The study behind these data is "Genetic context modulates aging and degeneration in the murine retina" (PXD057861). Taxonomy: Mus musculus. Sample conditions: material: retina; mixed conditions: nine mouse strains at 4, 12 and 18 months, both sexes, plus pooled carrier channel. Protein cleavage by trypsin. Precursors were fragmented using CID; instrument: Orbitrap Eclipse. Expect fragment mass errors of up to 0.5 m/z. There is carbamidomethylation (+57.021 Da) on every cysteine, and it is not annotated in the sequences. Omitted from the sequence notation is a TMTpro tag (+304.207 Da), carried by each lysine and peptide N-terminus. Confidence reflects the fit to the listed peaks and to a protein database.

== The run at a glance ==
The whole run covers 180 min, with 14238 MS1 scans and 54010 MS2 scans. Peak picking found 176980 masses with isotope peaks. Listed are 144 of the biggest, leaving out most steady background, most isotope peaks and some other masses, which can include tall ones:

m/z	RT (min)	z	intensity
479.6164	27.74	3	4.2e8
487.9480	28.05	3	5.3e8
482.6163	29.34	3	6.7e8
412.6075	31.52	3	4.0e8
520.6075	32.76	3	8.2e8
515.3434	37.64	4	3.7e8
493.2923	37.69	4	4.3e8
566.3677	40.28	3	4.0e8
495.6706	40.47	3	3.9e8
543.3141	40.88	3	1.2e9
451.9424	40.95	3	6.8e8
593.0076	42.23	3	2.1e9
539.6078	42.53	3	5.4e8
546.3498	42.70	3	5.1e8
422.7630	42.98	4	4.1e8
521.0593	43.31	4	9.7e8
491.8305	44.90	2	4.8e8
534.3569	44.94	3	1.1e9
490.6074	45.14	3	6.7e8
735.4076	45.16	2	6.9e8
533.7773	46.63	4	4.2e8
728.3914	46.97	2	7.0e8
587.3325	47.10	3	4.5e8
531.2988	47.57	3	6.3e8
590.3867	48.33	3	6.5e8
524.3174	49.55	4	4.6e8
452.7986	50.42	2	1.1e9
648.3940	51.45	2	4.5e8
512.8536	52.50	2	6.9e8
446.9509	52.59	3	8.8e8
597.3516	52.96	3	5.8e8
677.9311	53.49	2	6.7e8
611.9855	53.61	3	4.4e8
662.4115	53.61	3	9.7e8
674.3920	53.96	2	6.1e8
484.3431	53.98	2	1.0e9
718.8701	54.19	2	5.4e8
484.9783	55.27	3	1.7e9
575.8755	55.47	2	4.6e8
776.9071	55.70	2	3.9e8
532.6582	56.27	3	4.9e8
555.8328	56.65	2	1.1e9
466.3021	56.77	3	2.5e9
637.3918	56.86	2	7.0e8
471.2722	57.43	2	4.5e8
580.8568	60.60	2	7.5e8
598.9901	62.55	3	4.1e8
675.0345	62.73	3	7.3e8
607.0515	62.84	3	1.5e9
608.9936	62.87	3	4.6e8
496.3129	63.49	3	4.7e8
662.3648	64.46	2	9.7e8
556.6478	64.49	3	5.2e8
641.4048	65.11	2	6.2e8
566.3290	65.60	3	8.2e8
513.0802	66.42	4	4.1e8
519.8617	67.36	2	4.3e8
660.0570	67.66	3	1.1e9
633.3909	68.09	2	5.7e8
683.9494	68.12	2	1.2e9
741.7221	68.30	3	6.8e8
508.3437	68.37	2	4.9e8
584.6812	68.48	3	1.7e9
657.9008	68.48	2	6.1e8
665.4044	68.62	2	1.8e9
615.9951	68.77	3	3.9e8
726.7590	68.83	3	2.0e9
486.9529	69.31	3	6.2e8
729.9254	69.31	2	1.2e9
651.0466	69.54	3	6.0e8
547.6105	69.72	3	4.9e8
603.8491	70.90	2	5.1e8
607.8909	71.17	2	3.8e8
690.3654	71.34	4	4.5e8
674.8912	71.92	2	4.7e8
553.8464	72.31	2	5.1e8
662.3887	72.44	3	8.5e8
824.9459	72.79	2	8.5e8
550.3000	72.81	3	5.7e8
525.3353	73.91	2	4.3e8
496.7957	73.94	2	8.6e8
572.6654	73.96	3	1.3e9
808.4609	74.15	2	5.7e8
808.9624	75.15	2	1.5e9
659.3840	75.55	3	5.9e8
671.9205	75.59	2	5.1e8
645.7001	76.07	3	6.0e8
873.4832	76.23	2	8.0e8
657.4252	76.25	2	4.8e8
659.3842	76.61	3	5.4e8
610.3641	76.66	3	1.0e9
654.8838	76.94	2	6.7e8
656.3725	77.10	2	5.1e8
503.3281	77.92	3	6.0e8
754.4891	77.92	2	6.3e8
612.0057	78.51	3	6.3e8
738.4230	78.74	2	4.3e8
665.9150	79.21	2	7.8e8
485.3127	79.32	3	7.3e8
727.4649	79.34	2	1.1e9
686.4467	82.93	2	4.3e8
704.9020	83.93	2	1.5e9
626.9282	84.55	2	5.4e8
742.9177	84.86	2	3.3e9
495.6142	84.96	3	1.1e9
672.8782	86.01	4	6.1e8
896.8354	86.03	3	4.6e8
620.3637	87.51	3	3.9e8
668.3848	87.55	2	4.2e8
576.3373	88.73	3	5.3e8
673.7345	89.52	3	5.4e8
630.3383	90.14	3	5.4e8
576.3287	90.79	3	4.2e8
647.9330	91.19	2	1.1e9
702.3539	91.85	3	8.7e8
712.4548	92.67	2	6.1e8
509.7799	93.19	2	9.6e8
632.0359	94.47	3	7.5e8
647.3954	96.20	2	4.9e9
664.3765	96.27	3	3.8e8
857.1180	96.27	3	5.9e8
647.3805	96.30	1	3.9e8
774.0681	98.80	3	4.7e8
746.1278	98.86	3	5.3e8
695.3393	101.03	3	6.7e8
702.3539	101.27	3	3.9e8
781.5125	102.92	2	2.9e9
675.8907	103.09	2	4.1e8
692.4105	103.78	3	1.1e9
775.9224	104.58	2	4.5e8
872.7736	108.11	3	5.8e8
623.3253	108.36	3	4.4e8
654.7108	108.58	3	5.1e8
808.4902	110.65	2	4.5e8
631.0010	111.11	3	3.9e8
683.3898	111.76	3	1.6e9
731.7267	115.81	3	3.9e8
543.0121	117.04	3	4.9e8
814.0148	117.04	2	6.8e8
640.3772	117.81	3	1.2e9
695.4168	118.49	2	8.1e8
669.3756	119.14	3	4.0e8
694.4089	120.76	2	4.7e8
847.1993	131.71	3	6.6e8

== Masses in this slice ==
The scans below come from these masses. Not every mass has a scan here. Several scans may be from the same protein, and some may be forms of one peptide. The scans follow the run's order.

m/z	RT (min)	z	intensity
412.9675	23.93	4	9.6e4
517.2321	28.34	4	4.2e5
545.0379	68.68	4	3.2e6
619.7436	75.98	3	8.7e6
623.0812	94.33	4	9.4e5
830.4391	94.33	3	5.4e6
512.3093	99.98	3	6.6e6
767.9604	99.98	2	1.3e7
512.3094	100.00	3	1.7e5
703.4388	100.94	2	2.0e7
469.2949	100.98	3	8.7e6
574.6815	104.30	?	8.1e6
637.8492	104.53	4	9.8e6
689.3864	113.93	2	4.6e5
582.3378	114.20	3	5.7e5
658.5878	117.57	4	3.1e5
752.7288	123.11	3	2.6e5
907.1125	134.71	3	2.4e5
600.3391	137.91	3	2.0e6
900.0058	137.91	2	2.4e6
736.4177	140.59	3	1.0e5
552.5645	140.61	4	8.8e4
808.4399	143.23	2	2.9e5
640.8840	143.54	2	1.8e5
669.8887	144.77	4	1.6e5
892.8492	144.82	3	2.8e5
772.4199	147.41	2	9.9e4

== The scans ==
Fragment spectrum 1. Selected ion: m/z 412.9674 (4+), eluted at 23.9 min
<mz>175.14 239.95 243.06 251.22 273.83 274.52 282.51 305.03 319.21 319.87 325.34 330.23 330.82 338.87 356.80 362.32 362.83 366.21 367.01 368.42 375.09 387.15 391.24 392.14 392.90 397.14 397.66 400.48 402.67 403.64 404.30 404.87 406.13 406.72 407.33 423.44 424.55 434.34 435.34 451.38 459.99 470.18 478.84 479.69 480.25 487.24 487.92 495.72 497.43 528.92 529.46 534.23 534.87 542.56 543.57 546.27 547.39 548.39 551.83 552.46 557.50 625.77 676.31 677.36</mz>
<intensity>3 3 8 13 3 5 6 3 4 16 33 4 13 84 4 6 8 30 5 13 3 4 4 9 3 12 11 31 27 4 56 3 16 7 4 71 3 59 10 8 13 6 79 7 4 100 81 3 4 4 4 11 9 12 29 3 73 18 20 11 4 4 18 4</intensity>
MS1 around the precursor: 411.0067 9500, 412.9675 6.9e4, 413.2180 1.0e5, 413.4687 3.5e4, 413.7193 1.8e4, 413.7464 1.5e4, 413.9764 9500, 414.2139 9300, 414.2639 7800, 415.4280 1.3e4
Best hit: ELEQNANHPHR - high, 99%
Source protein: BAG family molecular chaperone regulator 5 (Bag5, Q8CI32)
Peaks accounted for: 175.14 = y1; 325.34 = y8+++; 330.82 = y5++; 366.21 = y6++; 368.42 = y9+++; 392.14 = y3-NH3; 406.13 = y10+++ or a1; 423.44 = y7++; 434.34 = b1; 435.34 = b1 isotope; 459.99 = b5++; 487.24 = y8++; 546.27 = y4; 547.39 = b2; 548.39 = b2 isotope; 551.83 = y9++; 676.31 = b3; 677.36 = b3 isotope

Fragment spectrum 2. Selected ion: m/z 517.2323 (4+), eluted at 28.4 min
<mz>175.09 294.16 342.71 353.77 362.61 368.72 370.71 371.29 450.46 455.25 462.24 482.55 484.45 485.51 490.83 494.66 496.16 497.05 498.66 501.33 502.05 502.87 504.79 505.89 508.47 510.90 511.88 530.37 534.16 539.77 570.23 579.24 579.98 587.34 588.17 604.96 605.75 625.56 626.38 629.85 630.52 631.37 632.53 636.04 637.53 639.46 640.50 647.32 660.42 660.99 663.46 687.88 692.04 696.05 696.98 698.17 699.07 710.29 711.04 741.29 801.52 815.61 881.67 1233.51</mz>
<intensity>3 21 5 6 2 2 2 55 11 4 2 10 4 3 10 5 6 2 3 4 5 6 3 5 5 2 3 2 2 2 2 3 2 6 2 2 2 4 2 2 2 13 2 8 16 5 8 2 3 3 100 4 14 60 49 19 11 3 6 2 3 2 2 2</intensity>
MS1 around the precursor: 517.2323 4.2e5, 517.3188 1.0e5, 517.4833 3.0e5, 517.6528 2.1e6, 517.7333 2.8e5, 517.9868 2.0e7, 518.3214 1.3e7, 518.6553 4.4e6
Best hit: CQCRPGFDGPHCDR - high, 99%
Source protein: Laminin subunit alpha-5 (Lama5, Q61001)
Peaks accounted for: 175.09 = y1; 294.16 = y4++; 342.71 = y5++; 371.29 = y6++; 450.46 = y3; 455.25 = b4++; 579.24 = y10++; 587.34 = y4; 588.17 = y4 isotope; 631.37 = b13+++; 663.46 = b8++; 692.04 = b9++; 741.29 = y6; 801.52 = y13++

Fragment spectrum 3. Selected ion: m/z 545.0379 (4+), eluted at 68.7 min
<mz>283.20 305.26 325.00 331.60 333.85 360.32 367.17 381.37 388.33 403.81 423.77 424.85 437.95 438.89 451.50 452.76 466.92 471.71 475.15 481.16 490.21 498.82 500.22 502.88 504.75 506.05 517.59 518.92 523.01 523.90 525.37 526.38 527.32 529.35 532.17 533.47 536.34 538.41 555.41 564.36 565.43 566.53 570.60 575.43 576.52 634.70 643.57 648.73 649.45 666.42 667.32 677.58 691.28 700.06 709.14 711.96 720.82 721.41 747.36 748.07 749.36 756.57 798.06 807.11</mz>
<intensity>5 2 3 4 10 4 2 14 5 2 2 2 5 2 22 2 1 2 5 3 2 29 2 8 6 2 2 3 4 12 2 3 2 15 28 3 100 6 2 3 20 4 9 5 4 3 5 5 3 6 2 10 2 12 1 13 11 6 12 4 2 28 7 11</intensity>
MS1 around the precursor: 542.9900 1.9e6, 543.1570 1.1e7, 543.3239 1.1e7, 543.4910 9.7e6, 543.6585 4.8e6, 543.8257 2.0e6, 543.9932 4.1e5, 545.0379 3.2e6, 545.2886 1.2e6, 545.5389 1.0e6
Best hit: GHYVLCDFGSATNK - high, 99%
Source protein: AP2-associated protein kinase 1 (Aak1, Q3UHJ0)
Peaks accounted for: 333.85 = y3++; 381.37 = b4++; 451.50 = y1; 565.43 = y2; 566.53 = y2 isotope; 575.43 = b7++; 666.42 = y3; 667.32 = y3 isotope; 677.58 = b9++; 700.06 = y10-H2O++; 711.96 = b10-H2O++; 720.82 = b10++; 747.36 = b11-H2O++; 756.57 = b11++; 807.11 = b12++

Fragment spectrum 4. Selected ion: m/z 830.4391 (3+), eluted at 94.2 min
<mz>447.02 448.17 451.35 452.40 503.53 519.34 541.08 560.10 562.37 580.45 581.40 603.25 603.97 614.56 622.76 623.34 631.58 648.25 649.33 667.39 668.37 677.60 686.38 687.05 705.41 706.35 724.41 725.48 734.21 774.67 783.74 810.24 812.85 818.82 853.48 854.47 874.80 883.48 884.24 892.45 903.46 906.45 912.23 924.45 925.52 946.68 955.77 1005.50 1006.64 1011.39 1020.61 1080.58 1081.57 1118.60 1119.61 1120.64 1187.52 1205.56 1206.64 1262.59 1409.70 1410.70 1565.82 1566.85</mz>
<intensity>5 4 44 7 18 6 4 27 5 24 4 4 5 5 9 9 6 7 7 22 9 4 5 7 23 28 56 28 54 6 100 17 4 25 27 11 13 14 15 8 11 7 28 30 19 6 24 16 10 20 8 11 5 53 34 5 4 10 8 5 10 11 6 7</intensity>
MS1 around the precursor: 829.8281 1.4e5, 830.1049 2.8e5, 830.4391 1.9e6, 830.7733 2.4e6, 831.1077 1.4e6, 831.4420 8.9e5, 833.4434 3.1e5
Best hit: AAEDSNLISGFGVAEGSEK - high, 99%
Source protein: AP2-associated protein kinase 1 (Aak1, Q3UHJ0)
Peaks accounted for: 451.35 = y1; 452.40 = y1 isotope; 562.37 = y2-H2O; 580.45 = y2; 581.40 = y2 isotope; 603.25 = b9++; 614.56 = y9++; 622.76 = b10-H2O++; 667.39 = y3; 668.37 = y3 isotope; 686.38 = y11++; 705.41 = b11++; 706.35 = y4-H2O; 724.41 = y4; 725.48 = y4 isotope; 734.21 = b12++; 783.74 = b13++; 818.82 = b14++; 853.48 = y5; 854.47 = y5 isotope; 883.48 = b15++; 892.45 = b6; 906.45 = y6-H2O; 912.23 = b16++; 924.45 = y6; 925.52 = y6 isotope; 946.68 = b17-H2O++; 955.77 = b17++; 1005.50 = b7; 1006.64 = b7 isotope; 1080.58 = y8; 1081.57 = y8 isotope; 1118.60 = b8; 1119.61 = b8 isotope; 1205.56 = b9; 1206.64 = b9 isotope; 1262.59 = b10; 1409.70 = b11; 1565.82 = b13

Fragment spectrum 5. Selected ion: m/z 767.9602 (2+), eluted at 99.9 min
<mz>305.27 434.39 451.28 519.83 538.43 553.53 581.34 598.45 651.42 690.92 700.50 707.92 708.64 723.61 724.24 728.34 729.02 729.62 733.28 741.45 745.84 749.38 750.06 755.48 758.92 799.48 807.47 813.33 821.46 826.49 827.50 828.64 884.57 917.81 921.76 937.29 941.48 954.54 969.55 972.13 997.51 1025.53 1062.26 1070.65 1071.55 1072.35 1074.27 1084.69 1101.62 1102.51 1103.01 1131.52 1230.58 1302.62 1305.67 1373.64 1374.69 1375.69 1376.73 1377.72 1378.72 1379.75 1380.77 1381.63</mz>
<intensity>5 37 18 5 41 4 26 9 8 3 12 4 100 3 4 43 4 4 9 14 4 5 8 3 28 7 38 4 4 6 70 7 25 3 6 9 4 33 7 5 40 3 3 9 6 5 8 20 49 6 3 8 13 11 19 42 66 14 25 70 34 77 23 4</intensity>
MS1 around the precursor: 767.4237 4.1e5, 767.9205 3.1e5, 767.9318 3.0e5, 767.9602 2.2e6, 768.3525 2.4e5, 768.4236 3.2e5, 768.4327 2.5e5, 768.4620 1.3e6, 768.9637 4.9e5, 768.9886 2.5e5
Best hit: EFFVGLSK - high, 99%
Source protein: N(G),N(G)-dimethylarginine dimethylaminohydrolase 1 (Ddah1, Q9CWS0) (or a close relative)
Peaks accounted for: 434.39 = b1; 451.28 = y1; 538.43 = y2; 553.53 = a2; 581.34 = b2; 651.42 = y3; 700.50 = a3; 708.64 = y4; 728.34 = b3; 758.92 = precursor-H2O++; 799.48 = a4; 807.47 = y5; 827.50 = b4; 828.64 = b4 isotope; 884.57 = b5; 954.54 = y6; 969.55 = a6; 997.51 = b6; 1084.69 = b7; 1101.62 = y7; 1102.51 = y7 isotope

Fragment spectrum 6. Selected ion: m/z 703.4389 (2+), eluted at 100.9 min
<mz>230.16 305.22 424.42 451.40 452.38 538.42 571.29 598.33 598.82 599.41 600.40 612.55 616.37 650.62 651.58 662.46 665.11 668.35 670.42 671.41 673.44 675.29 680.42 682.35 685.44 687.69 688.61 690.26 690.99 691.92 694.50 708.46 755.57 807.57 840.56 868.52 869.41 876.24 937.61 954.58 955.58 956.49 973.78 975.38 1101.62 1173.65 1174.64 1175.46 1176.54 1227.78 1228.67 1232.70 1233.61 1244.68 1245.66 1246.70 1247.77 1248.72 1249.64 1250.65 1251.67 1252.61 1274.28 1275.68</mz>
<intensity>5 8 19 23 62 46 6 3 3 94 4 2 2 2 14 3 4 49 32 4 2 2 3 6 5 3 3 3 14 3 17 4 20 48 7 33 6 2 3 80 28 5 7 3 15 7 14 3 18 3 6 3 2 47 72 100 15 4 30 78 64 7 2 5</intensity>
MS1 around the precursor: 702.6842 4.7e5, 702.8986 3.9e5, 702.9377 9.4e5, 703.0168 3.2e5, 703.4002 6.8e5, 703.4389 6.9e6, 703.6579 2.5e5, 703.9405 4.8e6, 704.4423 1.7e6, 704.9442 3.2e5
Against scan 5, this peptide measures about 129.04 Da lighter. The peaks in common include that scan's y1, y2, y3, y4, y5 and y6. Moved by the same mass: that scan's b2 to 452.38 (b1 here), b3 to 599.41 (b2 here), b5 to 755.57 (b4 here), b6 to 868.52 (b5 here).
Best hit: FFVGLSK - high, 99%
Source protein: N(G),N(G)-dimethylarginine dimethylaminohydrolase 1 (Ddah1, Q9CWS0) (or a close relative)
Peaks accounted for: 424.42 = a1; 451.40 = y1; 452.38 = b1; 538.42 = y2; 599.41 = b2; 600.40 = b2 isotope; 651.58 = y3; 670.42 = a3; 680.42 = b3-H2O; 694.50 = precursor-H2O++; 708.46 = y4; 755.57 = b4; 807.57 = y5; 840.56 = a5; 868.52 = b5; 869.41 = b5 isotope; 954.58 = y6

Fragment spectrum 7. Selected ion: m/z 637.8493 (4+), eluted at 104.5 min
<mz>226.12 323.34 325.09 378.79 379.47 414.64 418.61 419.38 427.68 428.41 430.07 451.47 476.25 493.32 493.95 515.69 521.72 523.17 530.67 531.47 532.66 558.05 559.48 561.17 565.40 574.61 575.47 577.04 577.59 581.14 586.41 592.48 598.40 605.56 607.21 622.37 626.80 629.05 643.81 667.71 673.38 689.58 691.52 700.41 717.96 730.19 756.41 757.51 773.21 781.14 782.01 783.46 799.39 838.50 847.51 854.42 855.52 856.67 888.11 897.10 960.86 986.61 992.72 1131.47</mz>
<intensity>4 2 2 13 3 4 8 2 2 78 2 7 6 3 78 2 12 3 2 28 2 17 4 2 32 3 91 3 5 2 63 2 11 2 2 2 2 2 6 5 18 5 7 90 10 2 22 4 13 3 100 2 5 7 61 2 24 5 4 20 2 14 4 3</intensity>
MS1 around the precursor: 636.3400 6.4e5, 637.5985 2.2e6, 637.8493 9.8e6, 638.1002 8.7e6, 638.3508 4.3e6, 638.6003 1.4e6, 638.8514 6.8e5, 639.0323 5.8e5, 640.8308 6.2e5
Best hit: LLPQVMYLDGYDRDNK - high, 99%
Source protein: Acidic leucine-rich nuclear phosphoprotein 32 family member A (Anp32a, O35381)
Peaks accounted for: 378.79 = b4++; 428.41 = b5++; 451.47 = y1; 476.25 = y5++; 493.95 = b6++; 521.72 = y10+++; 531.47 = b2; 532.66 = b2 isotope; 558.05 = y6++; 565.40 = y2; 575.47 = b7++; 586.41 = y7++; 598.40 = y12+++; 643.81 = y8++; 673.38 = y14+++; 689.58 = b9++; 700.41 = y9++; 717.96 = b10++; 756.41 = b4; 757.51 = b4 isotope; 773.21 = y10-H2O++; 782.01 = y10++; 847.51 = y11++; 855.52 = b5; 856.67 = b5 isotope; 897.10 = y12++; 986.61 = b6; 992.72 = b14++

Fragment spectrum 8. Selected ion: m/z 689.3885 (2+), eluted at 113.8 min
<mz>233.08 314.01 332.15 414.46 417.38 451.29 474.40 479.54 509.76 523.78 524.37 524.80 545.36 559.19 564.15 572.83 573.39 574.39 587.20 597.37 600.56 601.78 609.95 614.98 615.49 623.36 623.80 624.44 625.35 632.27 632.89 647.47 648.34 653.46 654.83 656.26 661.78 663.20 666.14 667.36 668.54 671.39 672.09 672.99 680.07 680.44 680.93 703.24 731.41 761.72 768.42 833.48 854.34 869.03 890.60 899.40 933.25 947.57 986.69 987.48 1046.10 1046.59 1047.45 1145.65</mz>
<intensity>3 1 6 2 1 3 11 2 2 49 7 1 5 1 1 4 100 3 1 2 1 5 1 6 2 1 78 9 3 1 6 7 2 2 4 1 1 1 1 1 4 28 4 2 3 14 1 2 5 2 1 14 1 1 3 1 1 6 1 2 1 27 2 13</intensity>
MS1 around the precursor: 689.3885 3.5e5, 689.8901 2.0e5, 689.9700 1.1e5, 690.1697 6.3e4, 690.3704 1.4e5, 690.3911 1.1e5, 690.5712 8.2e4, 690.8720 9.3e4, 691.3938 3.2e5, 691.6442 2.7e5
Best hit: SSPAWGGVVTL - high, 99%
Source protein: Alanyl-tRNA editing protein Aarsd1 (Aarsd1, Q3THG9)
Peaks accounted for: 233.08 = y2; 332.15 = y3; 451.29 = a2; 545.36 = y6; 647.47 = b4; 648.34 = b4 isotope; 680.44 = precursor-H2O++; 731.41 = y7; 833.48 = b5; 890.60 = b6; 947.57 = b7; 1046.59 = b8; 1047.45 = b8 isotope; 1145.65 = b9

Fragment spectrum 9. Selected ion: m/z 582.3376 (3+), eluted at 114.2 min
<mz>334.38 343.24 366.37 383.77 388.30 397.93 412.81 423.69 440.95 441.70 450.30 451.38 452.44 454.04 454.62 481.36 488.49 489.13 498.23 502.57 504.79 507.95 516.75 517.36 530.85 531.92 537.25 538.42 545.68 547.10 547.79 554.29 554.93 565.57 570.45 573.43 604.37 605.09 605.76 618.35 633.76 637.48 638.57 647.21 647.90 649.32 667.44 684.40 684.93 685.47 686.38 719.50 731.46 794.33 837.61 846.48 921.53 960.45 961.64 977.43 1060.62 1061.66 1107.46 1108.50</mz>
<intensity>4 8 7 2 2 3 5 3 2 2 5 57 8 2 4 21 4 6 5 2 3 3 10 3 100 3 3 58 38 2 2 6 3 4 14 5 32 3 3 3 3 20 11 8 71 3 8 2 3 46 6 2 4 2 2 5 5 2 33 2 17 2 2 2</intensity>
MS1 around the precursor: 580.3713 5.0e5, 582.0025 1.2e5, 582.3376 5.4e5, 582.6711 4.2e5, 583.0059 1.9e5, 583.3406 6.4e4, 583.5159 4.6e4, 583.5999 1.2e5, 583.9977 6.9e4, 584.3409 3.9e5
Best hit: LEALDDVFSK - high, 99%
Source protein: Neudesin (Nenf, Q9CQ45)
Peaks accounted for: 450.30 = y5++; 451.38 = y1; 452.44 = y1 isotope; 481.36 = b6++; 507.95 = y6++; 530.85 = b7++; 538.42 = y2; 604.37 = b8++; 618.35 = b3; 647.90 = b9++; 667.44 = y3-H2O; 685.47 = y3; 686.38 = y3 isotope; 731.46 = b4; 846.48 = b5; 961.64 = b6; 1060.62 = b7; 1061.66 = b7 isotope

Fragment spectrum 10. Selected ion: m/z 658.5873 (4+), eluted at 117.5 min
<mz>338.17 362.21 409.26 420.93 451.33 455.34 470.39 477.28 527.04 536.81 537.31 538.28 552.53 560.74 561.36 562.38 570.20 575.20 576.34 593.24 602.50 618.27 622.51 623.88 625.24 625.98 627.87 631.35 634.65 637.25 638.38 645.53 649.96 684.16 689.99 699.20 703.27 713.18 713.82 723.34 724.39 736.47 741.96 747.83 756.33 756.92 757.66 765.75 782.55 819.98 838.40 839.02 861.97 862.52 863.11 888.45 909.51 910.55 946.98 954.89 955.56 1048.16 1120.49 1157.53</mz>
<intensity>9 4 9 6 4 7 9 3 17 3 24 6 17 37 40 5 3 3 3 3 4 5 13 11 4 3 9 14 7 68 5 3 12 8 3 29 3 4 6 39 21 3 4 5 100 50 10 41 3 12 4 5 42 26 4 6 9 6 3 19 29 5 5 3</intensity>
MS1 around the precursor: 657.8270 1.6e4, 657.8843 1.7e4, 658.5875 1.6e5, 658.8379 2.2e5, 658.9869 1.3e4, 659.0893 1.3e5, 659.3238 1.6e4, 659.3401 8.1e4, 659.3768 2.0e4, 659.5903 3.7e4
Best hit: GDILHVISQEDPNWWQAYR - high, 99%
Source protein: Protein PALS1 (Pals1, Q9JLB2)
Peaks accounted for: 338.17 = y2; 409.26 = y3; 470.39 = b6++; 477.28 = b2; 527.04 = b7++; 537.31 = y4; 538.28 = y4 isotope; 560.74 = y8++; 618.27 = y9++; 699.20 = b10++; 723.34 = y5; 724.39 = y5 isotope; 756.33 = b11++; 757.66 = y18+++; 861.97 = b13++; 909.51 = y6; 910.55 = y6 isotope; 954.89 = b14++; 1048.16 = b15++; 1120.49 = y8

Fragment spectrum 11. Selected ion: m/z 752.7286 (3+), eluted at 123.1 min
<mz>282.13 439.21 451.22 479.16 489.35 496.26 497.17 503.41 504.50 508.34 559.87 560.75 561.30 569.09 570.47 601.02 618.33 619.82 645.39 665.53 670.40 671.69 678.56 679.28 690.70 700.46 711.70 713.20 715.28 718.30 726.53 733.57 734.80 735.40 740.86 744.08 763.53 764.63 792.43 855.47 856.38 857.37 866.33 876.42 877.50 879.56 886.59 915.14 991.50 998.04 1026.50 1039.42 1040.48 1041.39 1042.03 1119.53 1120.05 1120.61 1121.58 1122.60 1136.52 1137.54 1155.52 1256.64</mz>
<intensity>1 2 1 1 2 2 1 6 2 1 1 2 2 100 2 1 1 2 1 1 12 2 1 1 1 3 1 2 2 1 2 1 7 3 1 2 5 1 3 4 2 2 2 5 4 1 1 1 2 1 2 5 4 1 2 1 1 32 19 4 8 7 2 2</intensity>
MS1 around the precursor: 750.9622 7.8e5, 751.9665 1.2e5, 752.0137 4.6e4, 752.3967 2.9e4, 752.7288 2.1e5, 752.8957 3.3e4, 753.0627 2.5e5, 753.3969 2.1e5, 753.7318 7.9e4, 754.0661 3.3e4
Best hit: VVPYLDEPPSPLCFYR - high, 99%
Source protein: Bifunctional peptidase and (3S)-lysyl hydroxylase Jmjd7 (Jmjd7, P0C872)
Peaks accounted for: 503.41 = b2; 504.50 = b2 isotope; 569.09 = y9++; 735.40 = a4; 763.53 = b4; 764.63 = b4 isotope; 855.47 = y6; 856.38 = y6 isotope; 876.42 = b5; 991.50 = b6; 1039.42 = y8; 1040.48 = y8 isotope; 1120.61 = b7; 1121.58 = b7 isotope; 1136.52 = y9; 1137.54 = y9 isotope

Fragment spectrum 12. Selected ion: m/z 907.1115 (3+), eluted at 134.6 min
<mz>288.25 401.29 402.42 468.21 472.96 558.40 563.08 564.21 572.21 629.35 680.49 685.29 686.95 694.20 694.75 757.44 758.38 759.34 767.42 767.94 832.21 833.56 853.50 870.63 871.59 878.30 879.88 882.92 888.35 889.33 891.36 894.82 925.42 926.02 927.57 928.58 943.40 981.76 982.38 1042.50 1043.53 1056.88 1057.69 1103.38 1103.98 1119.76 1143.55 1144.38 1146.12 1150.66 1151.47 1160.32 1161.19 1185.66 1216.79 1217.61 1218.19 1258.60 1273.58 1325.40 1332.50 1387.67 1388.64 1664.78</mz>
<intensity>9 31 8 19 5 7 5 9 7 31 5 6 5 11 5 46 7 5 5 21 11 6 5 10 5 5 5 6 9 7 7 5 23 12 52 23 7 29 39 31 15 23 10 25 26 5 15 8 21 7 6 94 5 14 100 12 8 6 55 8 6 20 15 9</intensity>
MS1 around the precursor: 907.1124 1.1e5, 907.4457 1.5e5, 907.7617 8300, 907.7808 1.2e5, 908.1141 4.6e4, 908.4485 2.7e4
Best hit: YSGGNCVTDEFEEGIQDIILR - high, 99%
Source protein: BAG family molecular chaperone regulator 5 (Bag5, Q8CI32)
Peaks accounted for: 288.25 = y2; 401.29 = y3; 402.42 = y3 isotope; 468.21 = b1; 629.35 = y5; 685.29 = b10-H2O++; 694.20 = b10++; 757.44 = y6; 758.38 = y6 isotope; 767.94 = b11++; 832.21 = b12++; 853.50 = y7-NH3; 870.63 = y7; 871.59 = y7 isotope; 879.88 = y15-H2O++; 925.42 = b14++ or b6-H2O; 927.57 = y8; 928.58 = y8 isotope; 943.40 = b6; 982.38 = b15++; 1042.50 = b7; 1043.53 = b7 isotope; 1103.38 = b17++; 1143.55 = b8; 1144.38 = b8 isotope; 1160.32 = b18++; 1185.66 = y10; 1216.79 = b19++; 1258.60 = b9; 1273.58 = b20++; 1387.67 = b10; 1388.64 = b10 isotope

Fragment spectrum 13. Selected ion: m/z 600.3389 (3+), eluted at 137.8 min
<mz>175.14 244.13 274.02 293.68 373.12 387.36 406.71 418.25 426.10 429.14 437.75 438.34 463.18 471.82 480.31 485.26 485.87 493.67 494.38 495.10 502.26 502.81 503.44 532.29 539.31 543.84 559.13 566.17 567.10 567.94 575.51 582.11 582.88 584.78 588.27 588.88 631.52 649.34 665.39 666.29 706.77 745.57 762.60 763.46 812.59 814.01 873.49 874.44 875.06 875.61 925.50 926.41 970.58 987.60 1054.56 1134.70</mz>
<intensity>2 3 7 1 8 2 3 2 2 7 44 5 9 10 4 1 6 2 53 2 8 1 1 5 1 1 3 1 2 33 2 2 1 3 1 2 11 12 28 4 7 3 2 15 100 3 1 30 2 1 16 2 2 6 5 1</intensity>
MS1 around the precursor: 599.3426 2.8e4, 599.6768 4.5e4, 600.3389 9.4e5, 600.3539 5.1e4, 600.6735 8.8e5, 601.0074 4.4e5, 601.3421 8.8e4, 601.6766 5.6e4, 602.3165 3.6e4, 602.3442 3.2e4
Best hit: INVNEIFYDLVR - high, 99%
Source protein: Ras-related protein Rap-1A (Rap1a, P62835) (or a close relative)
Peaks accounted for: 175.14 = y1; 274.02 = y2; 387.36 = y3; 406.71 = y6++; 418.25 = b1; 437.75 = b5++; 463.18 = y7++; 494.38 = b6++; 502.26 = y4; 532.29 = b2; 567.94 = b7++; 584.78 = y9++; 631.52 = b3; 649.34 = b8++; 665.39 = y5; 666.29 = y5 isotope; 706.77 = b9++; 745.57 = b4; 763.46 = b10++; 812.59 = y6; 874.44 = b5; 925.50 = y7; 926.41 = y7 isotope; 987.60 = b6; 1054.56 = y8; 1134.70 = b7

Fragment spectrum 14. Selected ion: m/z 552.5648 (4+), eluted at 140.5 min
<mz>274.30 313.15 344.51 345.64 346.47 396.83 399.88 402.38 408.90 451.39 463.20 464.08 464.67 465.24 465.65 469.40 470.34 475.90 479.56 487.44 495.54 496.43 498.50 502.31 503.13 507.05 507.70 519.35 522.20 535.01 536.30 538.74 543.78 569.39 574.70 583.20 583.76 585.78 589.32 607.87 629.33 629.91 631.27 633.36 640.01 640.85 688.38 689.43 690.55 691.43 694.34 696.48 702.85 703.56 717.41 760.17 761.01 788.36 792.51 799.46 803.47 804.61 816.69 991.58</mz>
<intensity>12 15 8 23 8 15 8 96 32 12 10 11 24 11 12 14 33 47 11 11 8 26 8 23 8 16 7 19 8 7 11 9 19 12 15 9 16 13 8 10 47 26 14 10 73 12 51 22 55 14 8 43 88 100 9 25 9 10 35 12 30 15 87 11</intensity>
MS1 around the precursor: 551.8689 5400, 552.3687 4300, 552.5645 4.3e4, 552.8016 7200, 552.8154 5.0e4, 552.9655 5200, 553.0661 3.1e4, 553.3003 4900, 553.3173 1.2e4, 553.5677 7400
Best hit: GTLGGLFSQILQGEDIVR - high, 99%
Source protein: Apoptosis inhibitor 5 (Api5, O35841)
Peaks accounted for: 274.30 = y2; 402.38 = b6++; 408.90 = y7++; 463.20 = b2; 475.90 = b7++; 502.31 = y4; 503.13 = y4 isotope; 585.78 = y10++; 629.33 = y11++; 631.27 = y5; 633.36 = b4; 640.01 = b10++; 688.38 = y6; 689.43 = y6 isotope; 690.55 = b5; 691.43 = b5 isotope; 696.48 = b11++; 702.85 = y12++; 799.46 = y7-NH3; 803.47 = b6; 804.61 = b6 isotope; 816.69 = y15++

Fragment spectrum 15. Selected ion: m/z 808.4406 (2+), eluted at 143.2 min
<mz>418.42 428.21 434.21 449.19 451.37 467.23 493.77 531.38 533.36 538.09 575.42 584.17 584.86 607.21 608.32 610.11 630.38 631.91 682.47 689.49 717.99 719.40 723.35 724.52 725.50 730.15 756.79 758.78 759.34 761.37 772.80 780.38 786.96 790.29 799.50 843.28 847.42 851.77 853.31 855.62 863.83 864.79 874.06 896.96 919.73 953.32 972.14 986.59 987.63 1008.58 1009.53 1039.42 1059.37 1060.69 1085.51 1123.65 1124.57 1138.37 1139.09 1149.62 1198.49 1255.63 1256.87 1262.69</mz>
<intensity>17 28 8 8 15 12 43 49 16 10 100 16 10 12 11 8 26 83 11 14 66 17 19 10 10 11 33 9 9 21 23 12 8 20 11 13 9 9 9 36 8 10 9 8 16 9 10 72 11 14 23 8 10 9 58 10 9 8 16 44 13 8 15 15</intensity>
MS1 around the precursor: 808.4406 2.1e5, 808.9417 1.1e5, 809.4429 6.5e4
Compared with scan 7, this peptide measures about 932.50 Da lighter. The peaks in common include that scan's b2, b4, b5 and b6.
Best hit: LLPQVMYLDGY - high, 99%
Source protein: Acidic leucine-rich nuclear phosphoprotein 32 family member A (Anp32a, O35381)
Peaks accounted for: 418.42 = b1; 467.23 = y4; 531.38 = b2; 630.38 = y5; 756.79 = b4; 761.37 = y6; 799.50 = precursor-H2O++; 855.62 = b5; 986.59 = b6; 987.63 = b6 isotope; 1085.51 = y9; 1149.62 = b7; 1198.49 = y10; 1262.69 = b8

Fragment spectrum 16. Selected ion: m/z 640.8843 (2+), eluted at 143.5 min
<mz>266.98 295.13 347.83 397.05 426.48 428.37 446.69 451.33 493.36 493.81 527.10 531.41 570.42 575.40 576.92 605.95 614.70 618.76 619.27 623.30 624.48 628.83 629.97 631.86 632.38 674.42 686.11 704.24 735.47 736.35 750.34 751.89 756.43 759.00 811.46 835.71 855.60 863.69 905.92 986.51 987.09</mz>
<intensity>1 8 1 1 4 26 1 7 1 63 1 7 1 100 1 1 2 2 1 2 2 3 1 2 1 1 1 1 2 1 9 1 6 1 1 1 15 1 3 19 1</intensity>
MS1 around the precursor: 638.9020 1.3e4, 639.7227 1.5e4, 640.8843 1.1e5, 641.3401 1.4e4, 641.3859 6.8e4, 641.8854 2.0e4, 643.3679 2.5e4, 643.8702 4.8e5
Against scan 15, the neutral mass is about 335.11 Da lighter. Shared peaks include that scan's b2, b4, b5 and b6. Moved by the same mass: scan 15's y5 to 295.13 (y2 here), y6 to 426.48 (y3 here), y9 to 750.34 (y6 here).
Best hit: LLPQVMYL - high, 99%
Source protein: Acidic leucine-rich nuclear phosphoprotein 32 family member A (Anp32a, O35381)
Peaks accounted for: 295.13 = y2; 426.48 = y3; 531.41 = b2; 631.86 = precursor-H2O++; 750.34 = y6; 756.43 = b4; 855.60 = b5; 986.51 = b6

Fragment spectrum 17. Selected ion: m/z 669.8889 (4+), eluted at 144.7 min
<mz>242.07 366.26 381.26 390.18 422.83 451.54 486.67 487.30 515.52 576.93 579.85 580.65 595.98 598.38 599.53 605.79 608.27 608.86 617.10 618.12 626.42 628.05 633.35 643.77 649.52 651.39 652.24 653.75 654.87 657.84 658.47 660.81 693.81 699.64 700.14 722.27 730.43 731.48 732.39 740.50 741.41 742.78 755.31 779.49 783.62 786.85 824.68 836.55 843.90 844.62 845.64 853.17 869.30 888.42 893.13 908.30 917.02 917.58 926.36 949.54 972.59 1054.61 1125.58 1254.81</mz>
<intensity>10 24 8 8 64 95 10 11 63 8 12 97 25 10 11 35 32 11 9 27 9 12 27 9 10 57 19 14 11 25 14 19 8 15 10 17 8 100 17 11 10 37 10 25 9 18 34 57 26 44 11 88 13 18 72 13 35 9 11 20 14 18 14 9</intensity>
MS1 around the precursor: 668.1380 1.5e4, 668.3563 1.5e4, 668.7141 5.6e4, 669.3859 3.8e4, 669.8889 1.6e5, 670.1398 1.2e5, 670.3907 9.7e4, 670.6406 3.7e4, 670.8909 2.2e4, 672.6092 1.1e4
Best hit: LEALLQGGEVEEVILQAEK - high, 99%
Source protein: NADH dehydrogenase [ubiquinone] 1 alpha subcomplex subunit 5 (Ndufa5, Q9CPP6)
Peaks accounted for: 451.54 = y1; 515.52 = b7++; 580.65 = y2; 599.53 = b9-H2O++; 608.27 = b9++; 633.35 = y3-H2O; 651.39 = y3; 652.24 = y3 isotope; 657.84 = b10++; 731.48 = b4 or y10++; 779.49 = y4; 786.85 = b12++ or y11-H2O++; 824.68 = y12++; 836.55 = b13++; 844.62 = b5; 845.64 = b5 isotope; 853.17 = y13++; 893.13 = b14++; 917.02 = y14++; 949.54 = b15++; 972.59 = b6

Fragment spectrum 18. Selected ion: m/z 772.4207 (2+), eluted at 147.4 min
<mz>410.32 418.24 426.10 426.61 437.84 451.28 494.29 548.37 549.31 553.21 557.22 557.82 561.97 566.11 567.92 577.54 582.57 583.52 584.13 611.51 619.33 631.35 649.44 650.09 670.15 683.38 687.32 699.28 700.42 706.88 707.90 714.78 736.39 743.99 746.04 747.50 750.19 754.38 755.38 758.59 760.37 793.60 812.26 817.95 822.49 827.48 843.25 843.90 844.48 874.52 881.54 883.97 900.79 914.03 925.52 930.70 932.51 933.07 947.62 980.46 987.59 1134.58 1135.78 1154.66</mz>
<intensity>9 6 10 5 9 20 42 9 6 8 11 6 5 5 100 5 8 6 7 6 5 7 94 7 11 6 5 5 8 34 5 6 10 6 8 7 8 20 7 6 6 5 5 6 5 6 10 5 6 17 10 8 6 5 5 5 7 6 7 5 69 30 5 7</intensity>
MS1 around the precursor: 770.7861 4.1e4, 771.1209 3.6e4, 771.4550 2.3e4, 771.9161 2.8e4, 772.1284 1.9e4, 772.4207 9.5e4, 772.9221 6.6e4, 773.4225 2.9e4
Relative to scan 13, this peptide measures about 255.17 Da lighter. Shared peaks include that scan's b1, b3, b5, b6 and b7. Shifted by that mass: that scan's y5 to 410.32 (y3 here), y6 to 557.22 (y4 here).
Best hit: INVNEIFYDL - high, 99%
Source protein: Ras-related protein Rap-1A (Rap1a, P62835) (or a close relative)
Peaks accounted for: 410.32 = y3; 418.24 = b1; 557.22 = y4; 631.35 = b3; 874.52 = b5; 987.59 = b6; 1134.58 = b7; 1135.78 = b7 isotope

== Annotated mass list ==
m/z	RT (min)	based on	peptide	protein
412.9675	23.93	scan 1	ELEQNANHPHR	Bag5
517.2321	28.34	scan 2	CQCRPGFDGPHCDR	Lama5
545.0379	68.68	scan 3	GHYVLCDFGSATNK	Aak1
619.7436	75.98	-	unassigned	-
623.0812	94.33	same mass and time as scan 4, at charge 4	AAEDSNLISGFGVAEGSEK	Aak1
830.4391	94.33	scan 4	AAEDSNLISGFGVAEGSEK	Aak1
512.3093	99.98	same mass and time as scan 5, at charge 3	EFFVGLSK	Ddah1 (or a close relative)
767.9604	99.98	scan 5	EFFVGLSK	Ddah1 (or a close relative)
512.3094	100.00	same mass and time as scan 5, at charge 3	EFFVGLSK	Ddah1 (or a close relative)
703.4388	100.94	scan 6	FFVGLSK	Ddah1 (or a close relative)
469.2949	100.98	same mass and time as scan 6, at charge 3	FFVGLSK	Ddah1 (or a close relative)
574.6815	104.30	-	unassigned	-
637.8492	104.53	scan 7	LLPQVMYLDGYDRDNK	Anp32a
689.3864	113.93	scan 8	SSPAWGGVVTL	Aarsd1
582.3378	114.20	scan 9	LEALDDVFSK	Nenf
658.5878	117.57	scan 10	GDILHVISQEDPNWWQAYR	Pals1
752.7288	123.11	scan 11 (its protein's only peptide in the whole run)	VVPYLDEPPSPLCFYR	Jmjd7 (rests on one peptide)
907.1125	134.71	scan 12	YSGGNCVTDEFEEGIQDIILR	Bag5
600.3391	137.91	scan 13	INVNEIFYDLVR	Rap1a (or a close relative)
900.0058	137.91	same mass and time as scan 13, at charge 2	INVNEIFYDLVR	Rap1a (or a close relative)
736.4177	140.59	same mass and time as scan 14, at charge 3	GTLGGLFSQILQGEDIVR	Api5
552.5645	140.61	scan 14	GTLGGLFSQILQGEDIVR	Api5
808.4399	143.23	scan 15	LLPQVMYLDGY	Anp32a
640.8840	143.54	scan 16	LLPQVMYL	Anp32a
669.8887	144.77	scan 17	LEALLQGGEVEEVILQAEK	Ndufa5
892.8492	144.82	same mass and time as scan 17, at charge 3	LEALLQGGEVEEVILQAEK	Ndufa5
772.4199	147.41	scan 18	INVNEIFYDL	Rap1a (or a close relative)

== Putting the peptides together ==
- Scans 1 and 12: 2 peptides of BAG family molecular chaperone regulator 5 (Bag5, Q8CI32). These scans cover residues 81-91 and 113-133 of its 447 residues.
- Scans 3 and 4: 2 peptides of AP2-associated protein kinase 1 (Aak1, Q3UHJ0). These scans cover residues 188-201 and 892-910 of its 959 residues.
- Scans 5 and 6: 2 peptides of N(G),N(G)-dimethylarginine dimethylaminohydrolase 1 (Ddah1, Q9CWS0). These scans cover residues 137-144 of its 285 residues. Each could also come from a close relative.
- Scans 7, 15 and 16: 3 peptides of Acidic leucine-rich nuclear phosphoprotein 32 family member A (Anp32a, O35381). These scans cover residues 138-153 of its 247 residues.
- Scans 13 and 18: 2 peptides of Ras-related protein Rap-1A (Rap1a, P62835). These scans cover residues 152-163 of its 184 residues. Each could also come from a close relative.